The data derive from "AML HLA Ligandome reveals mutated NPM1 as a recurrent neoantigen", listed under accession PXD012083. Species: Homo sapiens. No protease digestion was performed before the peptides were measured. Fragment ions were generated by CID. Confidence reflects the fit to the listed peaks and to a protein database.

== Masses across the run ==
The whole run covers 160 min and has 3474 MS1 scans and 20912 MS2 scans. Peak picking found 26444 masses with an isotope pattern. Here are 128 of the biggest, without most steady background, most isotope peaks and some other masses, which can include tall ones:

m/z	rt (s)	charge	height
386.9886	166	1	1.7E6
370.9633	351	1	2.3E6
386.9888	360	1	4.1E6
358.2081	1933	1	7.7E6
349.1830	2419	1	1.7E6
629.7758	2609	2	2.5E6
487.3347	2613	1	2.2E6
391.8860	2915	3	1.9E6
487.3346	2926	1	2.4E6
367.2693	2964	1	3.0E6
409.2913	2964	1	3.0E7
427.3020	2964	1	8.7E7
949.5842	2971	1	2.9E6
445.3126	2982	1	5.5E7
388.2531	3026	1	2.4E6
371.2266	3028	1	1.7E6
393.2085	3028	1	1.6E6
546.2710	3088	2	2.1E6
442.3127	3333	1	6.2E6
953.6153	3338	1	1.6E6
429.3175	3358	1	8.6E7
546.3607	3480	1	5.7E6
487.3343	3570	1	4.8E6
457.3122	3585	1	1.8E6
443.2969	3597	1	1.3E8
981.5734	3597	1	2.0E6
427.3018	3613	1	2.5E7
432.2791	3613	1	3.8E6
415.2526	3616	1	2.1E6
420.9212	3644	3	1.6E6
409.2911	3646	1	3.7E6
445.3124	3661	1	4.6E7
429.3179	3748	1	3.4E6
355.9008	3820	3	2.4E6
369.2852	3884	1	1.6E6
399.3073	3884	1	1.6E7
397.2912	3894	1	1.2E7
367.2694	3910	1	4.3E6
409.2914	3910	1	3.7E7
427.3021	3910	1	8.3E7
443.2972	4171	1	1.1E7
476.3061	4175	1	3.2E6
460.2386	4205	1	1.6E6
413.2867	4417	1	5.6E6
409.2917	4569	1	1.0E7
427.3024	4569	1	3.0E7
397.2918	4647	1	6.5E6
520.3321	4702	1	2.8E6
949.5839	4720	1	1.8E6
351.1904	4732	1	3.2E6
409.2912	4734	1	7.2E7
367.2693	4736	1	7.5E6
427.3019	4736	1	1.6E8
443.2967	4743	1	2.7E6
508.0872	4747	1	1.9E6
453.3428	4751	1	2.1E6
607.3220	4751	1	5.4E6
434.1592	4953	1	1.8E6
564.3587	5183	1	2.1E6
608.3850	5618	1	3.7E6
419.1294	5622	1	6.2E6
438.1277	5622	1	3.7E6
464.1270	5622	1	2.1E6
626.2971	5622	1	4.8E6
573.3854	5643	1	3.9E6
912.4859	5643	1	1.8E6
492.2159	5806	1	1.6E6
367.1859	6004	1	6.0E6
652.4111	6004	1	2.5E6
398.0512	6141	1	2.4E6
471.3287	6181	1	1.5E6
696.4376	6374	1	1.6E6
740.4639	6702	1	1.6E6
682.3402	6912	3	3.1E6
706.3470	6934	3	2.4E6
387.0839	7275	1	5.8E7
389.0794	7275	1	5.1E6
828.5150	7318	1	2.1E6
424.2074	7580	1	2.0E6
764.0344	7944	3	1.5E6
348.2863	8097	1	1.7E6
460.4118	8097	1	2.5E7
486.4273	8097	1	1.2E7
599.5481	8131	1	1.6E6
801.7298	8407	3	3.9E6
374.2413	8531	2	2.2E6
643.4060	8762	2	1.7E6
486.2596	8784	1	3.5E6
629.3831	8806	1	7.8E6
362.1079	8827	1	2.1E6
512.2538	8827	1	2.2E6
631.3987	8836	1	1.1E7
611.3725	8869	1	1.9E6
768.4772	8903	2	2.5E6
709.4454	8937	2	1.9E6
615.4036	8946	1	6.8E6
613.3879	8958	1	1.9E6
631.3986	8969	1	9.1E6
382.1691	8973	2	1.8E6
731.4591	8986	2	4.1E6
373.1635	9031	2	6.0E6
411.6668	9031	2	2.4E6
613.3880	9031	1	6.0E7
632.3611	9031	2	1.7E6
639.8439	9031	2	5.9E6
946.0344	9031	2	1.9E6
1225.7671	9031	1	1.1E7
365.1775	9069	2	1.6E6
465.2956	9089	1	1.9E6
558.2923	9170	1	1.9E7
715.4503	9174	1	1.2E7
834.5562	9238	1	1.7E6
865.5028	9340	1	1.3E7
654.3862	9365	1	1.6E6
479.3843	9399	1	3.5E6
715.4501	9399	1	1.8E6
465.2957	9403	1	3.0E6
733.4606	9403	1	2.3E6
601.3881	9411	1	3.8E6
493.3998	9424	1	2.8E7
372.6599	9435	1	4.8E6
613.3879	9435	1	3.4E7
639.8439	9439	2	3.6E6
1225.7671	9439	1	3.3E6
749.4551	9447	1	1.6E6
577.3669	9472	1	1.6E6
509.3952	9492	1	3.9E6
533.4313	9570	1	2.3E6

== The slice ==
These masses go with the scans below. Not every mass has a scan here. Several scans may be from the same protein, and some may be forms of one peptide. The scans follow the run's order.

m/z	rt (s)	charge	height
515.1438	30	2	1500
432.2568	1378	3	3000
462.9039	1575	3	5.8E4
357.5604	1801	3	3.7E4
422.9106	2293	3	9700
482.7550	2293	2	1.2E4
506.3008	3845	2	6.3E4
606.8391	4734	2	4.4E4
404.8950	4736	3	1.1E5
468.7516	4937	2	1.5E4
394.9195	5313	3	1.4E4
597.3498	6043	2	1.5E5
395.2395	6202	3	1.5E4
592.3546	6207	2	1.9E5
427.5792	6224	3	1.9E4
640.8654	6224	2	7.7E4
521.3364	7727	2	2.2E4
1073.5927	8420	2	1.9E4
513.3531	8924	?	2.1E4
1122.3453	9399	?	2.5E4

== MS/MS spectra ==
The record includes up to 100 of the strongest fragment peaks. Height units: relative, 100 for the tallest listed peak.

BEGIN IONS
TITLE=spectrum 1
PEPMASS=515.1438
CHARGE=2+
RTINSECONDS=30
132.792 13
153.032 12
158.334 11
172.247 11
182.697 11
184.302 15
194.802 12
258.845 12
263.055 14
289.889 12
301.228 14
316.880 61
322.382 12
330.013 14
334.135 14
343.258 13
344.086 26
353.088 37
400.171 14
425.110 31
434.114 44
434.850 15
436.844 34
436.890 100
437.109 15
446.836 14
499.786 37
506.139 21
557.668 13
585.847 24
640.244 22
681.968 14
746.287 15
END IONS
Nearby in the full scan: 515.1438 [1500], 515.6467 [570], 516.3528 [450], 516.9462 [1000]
Assignments: no assignments
Call: unknown

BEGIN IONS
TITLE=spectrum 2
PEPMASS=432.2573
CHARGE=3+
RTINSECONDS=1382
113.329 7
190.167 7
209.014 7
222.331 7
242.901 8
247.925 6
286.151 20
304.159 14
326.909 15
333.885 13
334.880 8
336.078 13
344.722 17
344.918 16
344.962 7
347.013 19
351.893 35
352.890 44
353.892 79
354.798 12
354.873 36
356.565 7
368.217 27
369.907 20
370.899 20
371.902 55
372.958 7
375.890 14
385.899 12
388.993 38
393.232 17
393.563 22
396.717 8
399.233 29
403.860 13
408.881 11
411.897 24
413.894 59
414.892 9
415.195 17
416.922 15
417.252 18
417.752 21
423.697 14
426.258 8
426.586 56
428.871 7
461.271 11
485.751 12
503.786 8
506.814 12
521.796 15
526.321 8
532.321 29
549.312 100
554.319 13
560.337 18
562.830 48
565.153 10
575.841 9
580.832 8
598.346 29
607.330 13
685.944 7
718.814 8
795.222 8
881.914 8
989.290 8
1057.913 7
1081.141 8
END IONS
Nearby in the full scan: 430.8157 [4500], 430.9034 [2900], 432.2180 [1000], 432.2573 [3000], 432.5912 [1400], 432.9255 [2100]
Assignments: 344.722: y6++ | 368.217: b7++ | 417.752: b8++ | 426.258: prec-H2O+++ | 426.586: prec-NH3+++ | 461.271: y4 | 532.321: b10++ | 554.319: y10-NH3++ | 560.337: y5 | 562.830: y10++ | 580.832: b11-NH3++ | 607.330: b6
Call: GLNKGHKVTKNV - fairly confident

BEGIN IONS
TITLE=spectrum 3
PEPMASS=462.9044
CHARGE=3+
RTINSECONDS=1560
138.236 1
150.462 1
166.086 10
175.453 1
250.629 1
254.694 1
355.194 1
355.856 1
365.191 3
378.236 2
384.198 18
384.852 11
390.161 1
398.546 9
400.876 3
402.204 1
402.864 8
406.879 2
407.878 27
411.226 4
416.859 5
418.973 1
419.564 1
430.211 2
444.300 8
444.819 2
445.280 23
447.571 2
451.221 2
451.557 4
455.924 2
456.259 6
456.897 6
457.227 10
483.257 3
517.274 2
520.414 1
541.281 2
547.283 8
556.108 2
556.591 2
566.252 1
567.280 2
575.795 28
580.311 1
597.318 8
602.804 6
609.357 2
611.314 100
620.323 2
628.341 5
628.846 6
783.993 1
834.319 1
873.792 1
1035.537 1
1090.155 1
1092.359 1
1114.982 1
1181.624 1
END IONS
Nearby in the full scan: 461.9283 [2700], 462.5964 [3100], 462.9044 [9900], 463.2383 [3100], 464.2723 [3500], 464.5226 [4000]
Assignments: 166.086: y1 | 411.226: b8++ | 430.211: y8++ | 456.897: prec-H2O+++ | 457.227: prec-NH3+++ | 483.257: b10++ | 547.283: b11++ | 566.252: y6 | 567.280: b12-NH3++ | 575.795: b12++ | 602.804: b13-NH3++ | 611.314: b13++
Call: VRGGGTHRSGQGAF - fairly confident

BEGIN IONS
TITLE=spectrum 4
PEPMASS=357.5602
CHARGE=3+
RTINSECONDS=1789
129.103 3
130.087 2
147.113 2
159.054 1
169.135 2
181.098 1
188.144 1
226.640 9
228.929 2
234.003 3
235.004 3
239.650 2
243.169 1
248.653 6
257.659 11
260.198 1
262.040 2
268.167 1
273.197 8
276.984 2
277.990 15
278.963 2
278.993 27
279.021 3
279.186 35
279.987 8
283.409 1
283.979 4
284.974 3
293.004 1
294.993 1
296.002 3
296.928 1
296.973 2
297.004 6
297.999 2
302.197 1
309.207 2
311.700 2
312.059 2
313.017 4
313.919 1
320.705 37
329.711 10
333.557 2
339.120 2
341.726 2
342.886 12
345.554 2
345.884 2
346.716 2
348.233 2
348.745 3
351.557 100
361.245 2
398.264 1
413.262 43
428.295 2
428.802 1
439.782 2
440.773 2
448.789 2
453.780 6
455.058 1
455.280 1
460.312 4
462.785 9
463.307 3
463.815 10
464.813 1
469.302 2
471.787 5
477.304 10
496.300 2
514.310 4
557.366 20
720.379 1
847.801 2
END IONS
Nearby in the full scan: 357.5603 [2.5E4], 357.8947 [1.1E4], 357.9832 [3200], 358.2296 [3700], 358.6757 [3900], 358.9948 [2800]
Assignments: 129.103: y1-H2O | 130.087: y1-NH3 | 147.113: y1 | 243.169: y2-NH3 | 248.653: b5-H2O++ | 257.659: b5++ | 260.198: y2 | 279.186: y5++ | 320.705: y6-H2O++ | 329.711: y6++ | 346.716: b7-H2O++ | 351.557: prec-H2O+++ | 361.245: y3 | 413.262: b4 | 453.780: b9-H2O++ | 460.312: y4 | 462.785: b9++ | 496.300: b5-H2O | 514.310: b5 | 557.366: y5
Call: GRAKTPVTLK - confident

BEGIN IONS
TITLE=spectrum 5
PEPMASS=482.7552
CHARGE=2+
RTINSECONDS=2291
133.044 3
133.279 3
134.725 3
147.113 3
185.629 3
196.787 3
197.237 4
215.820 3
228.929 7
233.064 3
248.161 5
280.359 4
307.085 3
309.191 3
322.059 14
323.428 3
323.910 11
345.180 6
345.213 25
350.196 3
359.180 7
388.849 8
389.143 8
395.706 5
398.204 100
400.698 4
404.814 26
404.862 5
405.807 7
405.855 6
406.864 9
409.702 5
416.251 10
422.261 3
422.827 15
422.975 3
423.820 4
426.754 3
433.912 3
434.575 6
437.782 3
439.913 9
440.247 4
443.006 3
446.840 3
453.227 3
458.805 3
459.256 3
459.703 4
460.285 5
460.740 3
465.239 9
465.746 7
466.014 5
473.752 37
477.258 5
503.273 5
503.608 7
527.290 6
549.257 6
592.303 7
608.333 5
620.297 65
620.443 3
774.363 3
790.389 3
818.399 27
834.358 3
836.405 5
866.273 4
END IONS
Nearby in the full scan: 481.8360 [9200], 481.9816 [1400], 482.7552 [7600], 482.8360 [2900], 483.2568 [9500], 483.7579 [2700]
Assignments: 147.113: y1 | 248.161: y2 | 345.213: y3 | 359.180: b7++ | 400.698: b8-H2O++ | 409.702: b8++ | 416.251: y4 | 473.752: prec-H2O++ | 549.257: b5 | 592.303: a6 | 620.297: b6 | 818.399: b8
Call: GGRMFAPTK - fairly confident

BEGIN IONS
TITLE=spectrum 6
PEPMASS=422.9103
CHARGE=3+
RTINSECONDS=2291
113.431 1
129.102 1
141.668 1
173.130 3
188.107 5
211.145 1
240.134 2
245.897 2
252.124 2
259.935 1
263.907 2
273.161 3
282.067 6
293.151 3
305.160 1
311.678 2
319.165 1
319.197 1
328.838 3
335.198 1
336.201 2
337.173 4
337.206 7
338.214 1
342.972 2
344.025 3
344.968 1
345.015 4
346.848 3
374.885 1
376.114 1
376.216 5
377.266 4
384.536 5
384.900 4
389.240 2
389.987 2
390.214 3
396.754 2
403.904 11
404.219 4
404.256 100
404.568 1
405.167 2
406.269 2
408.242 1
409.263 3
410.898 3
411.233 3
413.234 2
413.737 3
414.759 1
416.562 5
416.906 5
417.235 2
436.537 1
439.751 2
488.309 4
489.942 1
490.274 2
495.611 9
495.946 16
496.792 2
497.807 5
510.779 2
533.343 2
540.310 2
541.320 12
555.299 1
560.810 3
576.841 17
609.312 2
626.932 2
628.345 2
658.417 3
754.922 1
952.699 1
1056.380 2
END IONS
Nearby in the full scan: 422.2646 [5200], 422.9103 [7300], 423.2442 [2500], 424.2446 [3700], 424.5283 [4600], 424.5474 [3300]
Assignments: 129.102: y1-H2O | 305.160: b7++ | 384.900: y11+++ | 389.240: y3 | 390.214: b9++ | 403.904: y12+++ | 416.906: prec-H2O+++ | 417.235: prec-NH3+++ | 439.751: b10++ | 488.309: y4 | 497.807: y9++ | 541.320: y10++ | 560.810: b12++ | 576.841: y11++ | 609.312: b7 | 658.417: y6
Call: GGASHAKGIVLEK - confident

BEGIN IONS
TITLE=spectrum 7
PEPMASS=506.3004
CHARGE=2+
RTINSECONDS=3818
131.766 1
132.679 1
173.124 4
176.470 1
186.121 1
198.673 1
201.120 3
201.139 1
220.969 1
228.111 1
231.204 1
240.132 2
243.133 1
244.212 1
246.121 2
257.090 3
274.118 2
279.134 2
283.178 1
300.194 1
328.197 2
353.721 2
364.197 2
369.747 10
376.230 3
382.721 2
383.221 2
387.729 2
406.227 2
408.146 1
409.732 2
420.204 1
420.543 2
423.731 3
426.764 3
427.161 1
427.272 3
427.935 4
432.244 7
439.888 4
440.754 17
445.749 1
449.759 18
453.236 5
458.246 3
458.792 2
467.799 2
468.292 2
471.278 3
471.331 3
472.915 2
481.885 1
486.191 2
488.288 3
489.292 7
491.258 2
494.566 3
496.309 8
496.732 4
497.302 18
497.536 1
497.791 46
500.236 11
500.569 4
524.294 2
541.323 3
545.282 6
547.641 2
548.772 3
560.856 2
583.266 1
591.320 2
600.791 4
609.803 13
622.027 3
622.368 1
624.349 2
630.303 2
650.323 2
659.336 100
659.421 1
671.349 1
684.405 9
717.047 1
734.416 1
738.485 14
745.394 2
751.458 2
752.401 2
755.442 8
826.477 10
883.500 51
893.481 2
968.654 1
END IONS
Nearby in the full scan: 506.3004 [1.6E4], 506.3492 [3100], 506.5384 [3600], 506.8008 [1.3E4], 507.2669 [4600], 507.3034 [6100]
Assignments: 186.121: b2 | 240.132: b3-NH3 | 243.133: y2-H2O | 328.197: b4 | 376.230: b8++ | 432.244: b9-NH3++ | 440.754: b9++ | 471.278: y4 | 497.302: prec-H2O++ | 497.791: prec-NH3++ | 524.294: b6-NH3 | 541.323: b6 | 684.405: y6 | 751.458: b8 | 755.442: y7 | 826.477: y8 | 883.500: y9
Call: KGAAGRPLEL - confident

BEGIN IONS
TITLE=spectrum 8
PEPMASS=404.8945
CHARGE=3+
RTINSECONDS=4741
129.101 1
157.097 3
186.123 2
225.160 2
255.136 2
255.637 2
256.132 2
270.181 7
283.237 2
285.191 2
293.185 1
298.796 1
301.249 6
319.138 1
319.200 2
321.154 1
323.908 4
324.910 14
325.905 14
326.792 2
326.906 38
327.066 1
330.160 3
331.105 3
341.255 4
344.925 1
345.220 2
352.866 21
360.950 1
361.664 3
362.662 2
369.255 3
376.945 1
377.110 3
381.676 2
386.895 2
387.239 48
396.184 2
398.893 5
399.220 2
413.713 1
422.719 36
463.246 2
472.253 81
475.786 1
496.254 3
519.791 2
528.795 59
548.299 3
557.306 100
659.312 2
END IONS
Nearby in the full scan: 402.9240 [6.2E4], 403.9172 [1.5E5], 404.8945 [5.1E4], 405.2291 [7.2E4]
Assignments: 129.101: a2 | 157.097: b2 | 186.123: int. GK | 270.181: b3 | 285.191: int. VGK | 321.154: y2-NH3 | 330.160: y5++ | 352.866: y9+++ | 398.893: prec-H2O+++ | 399.220: prec-NH3+++ | 413.713: y7-H2O++ | 422.719: y7++ | 463.246: y8-H2O++ | 472.253: y8++ | 496.254: y4 | 519.791: y9-H2O++ | 528.795: y9++ | 548.299: y10-H2O++ | 557.306: y10++ | 659.312: y5
Call: VGIVGKYGTRY - confident

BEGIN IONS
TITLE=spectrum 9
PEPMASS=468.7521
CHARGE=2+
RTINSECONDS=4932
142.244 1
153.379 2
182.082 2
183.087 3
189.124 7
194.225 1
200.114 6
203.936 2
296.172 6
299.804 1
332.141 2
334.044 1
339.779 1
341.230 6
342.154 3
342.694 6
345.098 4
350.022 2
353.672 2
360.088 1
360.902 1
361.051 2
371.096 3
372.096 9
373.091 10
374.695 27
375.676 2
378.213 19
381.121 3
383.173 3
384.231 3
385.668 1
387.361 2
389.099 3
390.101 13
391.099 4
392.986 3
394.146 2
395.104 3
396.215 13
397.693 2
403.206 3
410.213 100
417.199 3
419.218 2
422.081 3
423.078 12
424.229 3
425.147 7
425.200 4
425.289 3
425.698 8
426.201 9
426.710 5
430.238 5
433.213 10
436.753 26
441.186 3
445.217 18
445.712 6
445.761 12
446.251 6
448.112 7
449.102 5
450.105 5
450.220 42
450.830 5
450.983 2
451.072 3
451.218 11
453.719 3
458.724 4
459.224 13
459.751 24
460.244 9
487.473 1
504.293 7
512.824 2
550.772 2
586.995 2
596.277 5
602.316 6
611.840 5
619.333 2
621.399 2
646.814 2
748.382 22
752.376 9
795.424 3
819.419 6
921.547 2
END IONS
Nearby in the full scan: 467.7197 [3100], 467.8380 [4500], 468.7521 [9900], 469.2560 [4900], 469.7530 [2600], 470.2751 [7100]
Assignments: 189.124: y2 | 341.230: b3 | 374.695: b6++ | 410.213: b7++ | 433.213: y4 | 436.753: prec-CH4SO++ | 459.751: prec-H2O++ | 460.244: prec-NH3++ | 504.293: b4 | 596.277: y5 | 748.382: b6 | 752.376: y6 | 819.419: b7
Call: ALRYPM[Oxidation]AV - confident

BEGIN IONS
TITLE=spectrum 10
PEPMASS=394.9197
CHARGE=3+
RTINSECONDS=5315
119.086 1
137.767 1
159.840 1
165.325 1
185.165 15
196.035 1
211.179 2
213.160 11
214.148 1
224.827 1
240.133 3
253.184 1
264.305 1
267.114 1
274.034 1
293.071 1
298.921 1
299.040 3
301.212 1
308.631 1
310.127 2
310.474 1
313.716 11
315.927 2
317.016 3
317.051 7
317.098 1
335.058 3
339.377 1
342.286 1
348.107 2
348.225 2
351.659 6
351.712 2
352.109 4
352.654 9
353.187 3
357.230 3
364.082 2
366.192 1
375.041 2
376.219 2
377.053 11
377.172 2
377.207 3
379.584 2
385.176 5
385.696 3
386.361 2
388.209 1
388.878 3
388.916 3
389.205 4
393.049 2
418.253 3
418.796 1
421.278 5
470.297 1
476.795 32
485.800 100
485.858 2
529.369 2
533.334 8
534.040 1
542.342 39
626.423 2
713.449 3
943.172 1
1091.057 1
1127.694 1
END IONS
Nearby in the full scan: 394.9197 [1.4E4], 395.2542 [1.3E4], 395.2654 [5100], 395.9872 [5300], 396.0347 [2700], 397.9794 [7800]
Assignments: 185.165: a2 | 213.160: b2 | 313.716: y6++ | 348.225: y7-H2O++ | 357.230: y7++ | 388.916: prec-H2O+++ | 421.278: y8++ | 470.297: b4 | 476.795: b9++ | 485.800: y9++ | 529.369: y5 | 533.334: b10++ | 542.342: y10++ | 626.423: y6 | 713.449: y7
Call: VLEKSPGKLLV - confident

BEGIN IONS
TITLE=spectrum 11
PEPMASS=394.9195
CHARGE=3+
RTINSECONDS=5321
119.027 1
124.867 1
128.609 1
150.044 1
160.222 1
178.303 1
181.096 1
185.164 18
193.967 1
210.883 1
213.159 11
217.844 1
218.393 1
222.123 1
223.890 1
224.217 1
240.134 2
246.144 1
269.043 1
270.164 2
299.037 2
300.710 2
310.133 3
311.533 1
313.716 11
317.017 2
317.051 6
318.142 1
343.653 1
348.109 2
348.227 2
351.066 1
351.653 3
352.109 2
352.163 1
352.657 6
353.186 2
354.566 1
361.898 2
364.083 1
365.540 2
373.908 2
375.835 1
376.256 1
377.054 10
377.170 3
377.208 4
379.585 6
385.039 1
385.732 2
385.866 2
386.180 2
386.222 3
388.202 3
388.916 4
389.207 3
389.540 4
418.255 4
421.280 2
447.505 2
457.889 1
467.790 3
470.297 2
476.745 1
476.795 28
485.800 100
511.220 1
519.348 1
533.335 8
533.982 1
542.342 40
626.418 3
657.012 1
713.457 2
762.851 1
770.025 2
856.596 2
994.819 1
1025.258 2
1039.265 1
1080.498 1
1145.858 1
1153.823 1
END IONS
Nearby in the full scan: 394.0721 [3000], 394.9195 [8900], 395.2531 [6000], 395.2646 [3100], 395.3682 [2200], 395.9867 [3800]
The same precursor as scan 10 and at about the same time. Recurring here: that scan's b9++, b10++, y6, y6++, y7, y8++, y9++ and y10++.
Assignments: 185.164: a2 | 213.159: b2 | 270.164: b5-H2O++ | 313.716: y6++ | 348.227: y7-H2O++ | 361.898: y10+++ | 388.916: prec-H2O+++ | 421.280: y8++ | 467.790: b9-H2O++ | 470.297: b4 | 476.795: b9++ | 485.800: y9++ | 533.335: b10++ | 542.342: y10++ | 626.418: y6 | 713.457: y7
Call: VLEKSPGKLLV - confident

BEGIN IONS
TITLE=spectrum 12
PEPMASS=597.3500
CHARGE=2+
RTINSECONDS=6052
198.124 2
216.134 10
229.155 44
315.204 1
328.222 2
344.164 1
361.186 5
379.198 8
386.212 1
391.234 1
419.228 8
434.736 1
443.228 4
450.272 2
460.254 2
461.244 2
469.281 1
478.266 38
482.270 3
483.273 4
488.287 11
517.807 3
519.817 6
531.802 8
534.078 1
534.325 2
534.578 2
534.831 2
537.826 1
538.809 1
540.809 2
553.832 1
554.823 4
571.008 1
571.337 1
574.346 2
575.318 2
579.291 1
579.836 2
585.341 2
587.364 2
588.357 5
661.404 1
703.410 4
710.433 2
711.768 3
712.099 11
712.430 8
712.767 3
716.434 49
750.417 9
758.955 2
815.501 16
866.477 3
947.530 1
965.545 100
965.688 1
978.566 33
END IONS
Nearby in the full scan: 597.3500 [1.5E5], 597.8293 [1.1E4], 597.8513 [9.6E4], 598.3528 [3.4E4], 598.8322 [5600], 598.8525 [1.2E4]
Assignments: 198.124: b2-H2O | 216.134: b2 | 229.155: y2 | 328.222: y3 | 361.186: b3-H2O | 379.198: b3 | 391.234: int. KYV | 450.272: a4 | 460.254: b4-H2O | 478.266: b4 | 483.273: b8++ | 488.287: int. KYVP | 531.802: b9++ | 553.832: y9++ | 575.318: b5 | 585.341: int. PKYVP | 703.410: b6 | 716.434: y6 | 815.501: y7 | 866.477: b7 | 947.530: b8-H2O | 965.545: b8 | 978.566: y8
Call: SKYVPKYVPL - confident

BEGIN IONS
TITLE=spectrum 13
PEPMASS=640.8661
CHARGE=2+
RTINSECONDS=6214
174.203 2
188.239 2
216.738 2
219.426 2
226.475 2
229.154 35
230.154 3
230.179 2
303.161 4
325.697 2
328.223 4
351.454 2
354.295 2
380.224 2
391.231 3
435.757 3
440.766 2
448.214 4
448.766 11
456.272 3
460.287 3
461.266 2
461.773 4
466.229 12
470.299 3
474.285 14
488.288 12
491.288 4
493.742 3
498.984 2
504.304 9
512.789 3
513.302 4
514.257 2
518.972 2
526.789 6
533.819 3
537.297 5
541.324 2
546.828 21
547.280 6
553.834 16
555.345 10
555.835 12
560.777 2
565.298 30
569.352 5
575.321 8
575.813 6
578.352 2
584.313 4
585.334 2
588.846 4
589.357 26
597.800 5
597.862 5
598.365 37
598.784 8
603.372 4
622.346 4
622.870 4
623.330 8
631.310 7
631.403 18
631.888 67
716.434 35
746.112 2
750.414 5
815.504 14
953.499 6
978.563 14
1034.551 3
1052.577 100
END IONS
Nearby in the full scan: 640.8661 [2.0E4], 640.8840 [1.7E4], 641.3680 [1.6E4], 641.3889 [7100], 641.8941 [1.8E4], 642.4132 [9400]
Relative to scan 12, the neutral mass is about 87.03 Da heavier. Shared peaks include scan 12's y2, y3, y6, y7, y8 and y9++. Shifted by that mass, divided by the ion's charge: that scan's b3 to 466.229 (b4 here), b4 to 565.298 (b5 here), b7 to 953.499 (b8 here), b8 to 1052.577 (b9 here), b8++ to 526.789 (b9++ here).
Assignments: 229.154: y2 | 328.223: y3 | 391.231: int. KYV | 448.214: b4-H2O | 466.229: b4 | 488.288: int. KYVP | 491.288: y4 | 526.789: b9++ | 553.834: y9++ | 565.298: b5 | 575.321: b10++ | 716.434: y6 | 815.504: y7 | 953.499: b8 | 978.563: y8 | 1052.577: b9
Call: SSKYVPKYVPL - confident

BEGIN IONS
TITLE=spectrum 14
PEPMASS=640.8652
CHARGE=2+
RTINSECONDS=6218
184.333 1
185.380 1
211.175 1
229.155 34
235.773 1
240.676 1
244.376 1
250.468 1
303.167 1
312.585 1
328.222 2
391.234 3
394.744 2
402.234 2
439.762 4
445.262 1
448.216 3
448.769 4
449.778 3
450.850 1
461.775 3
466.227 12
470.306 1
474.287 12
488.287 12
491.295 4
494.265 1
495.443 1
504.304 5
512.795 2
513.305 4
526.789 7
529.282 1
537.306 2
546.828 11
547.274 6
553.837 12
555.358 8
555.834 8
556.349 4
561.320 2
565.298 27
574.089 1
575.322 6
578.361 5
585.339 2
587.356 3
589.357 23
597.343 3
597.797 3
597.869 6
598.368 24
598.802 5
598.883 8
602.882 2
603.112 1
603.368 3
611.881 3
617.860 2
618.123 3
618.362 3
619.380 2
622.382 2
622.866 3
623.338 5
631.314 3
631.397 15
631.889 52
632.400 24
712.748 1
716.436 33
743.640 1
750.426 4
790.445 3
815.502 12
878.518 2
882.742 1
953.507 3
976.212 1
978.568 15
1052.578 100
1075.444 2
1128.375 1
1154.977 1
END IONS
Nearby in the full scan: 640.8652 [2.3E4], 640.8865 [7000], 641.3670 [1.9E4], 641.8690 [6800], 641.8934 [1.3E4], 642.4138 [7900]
Same precursor as scan 13 and at about the same time. Shared peaks include that scan's b10++, y2, y3, y4, y6, y7, y8 and y9++.
Assignments: 229.155: y2 | 303.167: b3 | 328.222: y3 | 391.234: int. KYV | 448.216: b4-H2O | 466.227: b4 | 488.287: int. KYVP | 491.295: y4 | 526.789: b9++ | 537.306: a5 | 553.837: y9++ | 565.298: b5 | 575.322: b10++ | 585.339: int. PKYVP | 597.343: y10++ | 619.380: y5 | 716.436: y6 | 790.445: b7 | 815.502: y7 | 953.507: b8 | 978.568: y8 | 1052.578: b9
Call: SSKYVPKYVPL - confident

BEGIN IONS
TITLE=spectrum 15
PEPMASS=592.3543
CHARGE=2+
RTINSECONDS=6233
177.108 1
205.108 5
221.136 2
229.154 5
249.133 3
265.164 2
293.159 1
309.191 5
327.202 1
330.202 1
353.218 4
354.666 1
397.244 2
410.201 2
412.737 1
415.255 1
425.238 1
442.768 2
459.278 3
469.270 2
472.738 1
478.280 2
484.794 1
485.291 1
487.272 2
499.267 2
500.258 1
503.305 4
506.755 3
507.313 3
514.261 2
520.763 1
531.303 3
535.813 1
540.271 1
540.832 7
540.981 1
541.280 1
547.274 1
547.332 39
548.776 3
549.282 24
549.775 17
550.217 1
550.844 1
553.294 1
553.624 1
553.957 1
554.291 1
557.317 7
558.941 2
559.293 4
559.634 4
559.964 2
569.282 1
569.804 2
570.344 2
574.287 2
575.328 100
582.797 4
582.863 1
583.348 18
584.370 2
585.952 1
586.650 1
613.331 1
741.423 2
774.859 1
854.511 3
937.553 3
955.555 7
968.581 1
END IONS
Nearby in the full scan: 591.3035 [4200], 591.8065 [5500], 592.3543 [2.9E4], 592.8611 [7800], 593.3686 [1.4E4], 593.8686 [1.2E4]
Assignments: 229.154: y2 | 330.202: y3 | 478.280: b8++ | 514.261: b4 | 583.348: prec-H2O++ | 613.331: b5 | 741.423: b6 | 854.511: b7 | 937.553: b8-H2O | 955.555: b8
Call: REVEVKLTPL - fairly confident

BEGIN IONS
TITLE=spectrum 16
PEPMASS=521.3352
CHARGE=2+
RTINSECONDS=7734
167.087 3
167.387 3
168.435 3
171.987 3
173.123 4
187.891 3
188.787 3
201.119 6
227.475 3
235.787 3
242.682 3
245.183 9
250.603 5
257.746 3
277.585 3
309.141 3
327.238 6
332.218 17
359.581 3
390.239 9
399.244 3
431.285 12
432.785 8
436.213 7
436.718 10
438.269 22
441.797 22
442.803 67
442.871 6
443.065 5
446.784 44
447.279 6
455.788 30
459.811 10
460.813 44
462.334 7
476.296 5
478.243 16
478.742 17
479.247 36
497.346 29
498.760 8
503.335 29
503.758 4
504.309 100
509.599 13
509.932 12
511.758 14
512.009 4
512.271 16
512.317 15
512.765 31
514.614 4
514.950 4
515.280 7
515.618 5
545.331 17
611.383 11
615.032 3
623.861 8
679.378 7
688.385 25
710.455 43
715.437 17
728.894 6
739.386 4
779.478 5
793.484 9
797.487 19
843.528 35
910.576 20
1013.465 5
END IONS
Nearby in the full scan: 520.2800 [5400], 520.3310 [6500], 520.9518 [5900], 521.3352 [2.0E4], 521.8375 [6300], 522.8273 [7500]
Assignments: 245.183: y2 | 327.238: b3 | 332.218: y3 | 390.239: b8-H2O++ | 399.244: b8++ | 431.285: y4 | 446.784: b9-H2O++ | 447.279: b9-NH3++ | 455.788: b9++ | 497.346: b5 | 545.331: y5 | 611.383: b6 | 710.455: b7 | 715.437: y7 | 779.478: b8-H2O | 797.487: b8 | 843.528: y8 | 910.576: b9
Call: VVKVANVSLL - confident

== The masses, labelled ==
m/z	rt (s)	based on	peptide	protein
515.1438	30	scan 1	unknown	-
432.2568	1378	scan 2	GLNKGHKVTKNV	RPL36
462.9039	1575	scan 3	VRGGGTHRSGQGAF	RPL4
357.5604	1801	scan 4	GRAKTPVTLK	TMPO
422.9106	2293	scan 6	GGASHAKGIVLEK	RPS23
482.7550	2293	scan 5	GGRMFAPTK	RPL4
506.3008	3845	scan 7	KGAAGRPLEL	TMPO
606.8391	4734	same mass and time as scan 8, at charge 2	VGIVGKYGTRY	RPL37A
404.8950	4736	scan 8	VGIVGKYGTRY	RPL37A
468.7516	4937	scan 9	ALRYPM[Oxidation]AV	RPL36
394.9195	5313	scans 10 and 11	VLEKSPGKLLV	MECP2
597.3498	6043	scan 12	SKYVPKYVPL	TMPO
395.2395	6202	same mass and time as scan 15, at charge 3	REVEVKLTPL	LBR
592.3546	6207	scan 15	REVEVKLTPL	LBR
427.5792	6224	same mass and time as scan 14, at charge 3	SSKYVPKYVPL	TMPO
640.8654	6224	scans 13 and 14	SSKYVPKYVPL	TMPO
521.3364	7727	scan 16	VVKVANVSLL	RPS23
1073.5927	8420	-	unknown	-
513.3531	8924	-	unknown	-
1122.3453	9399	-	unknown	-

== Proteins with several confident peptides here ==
- Scans 2 and 9: 2 peptides of Large ribosomal subunit protein eL36 (RPL36, Q9Y3U8). These scans cover residues 2-21 of its 105 residues.
- Scans 3 and 5: 2 peptides of Large ribosomal subunit protein uL4 (RPL4, P36578). These scans cover residues 79-92 and 98-106 of its 427 residues.
- Scans 4, 7, 12, 13 and 14: 4 peptides of Lamina-associated polypeptide 2, isoforms beta/gamma (TMPO, P42167). These scans cover residues 204-213, 368-377 and 387-397 of its 454 residues.
- Scans 6 and 16: 2 peptides of Small ribosomal subunit protein uS12 (RPS23, P62266). These scans cover residues 42-54 and 122-131 of its 143 residues.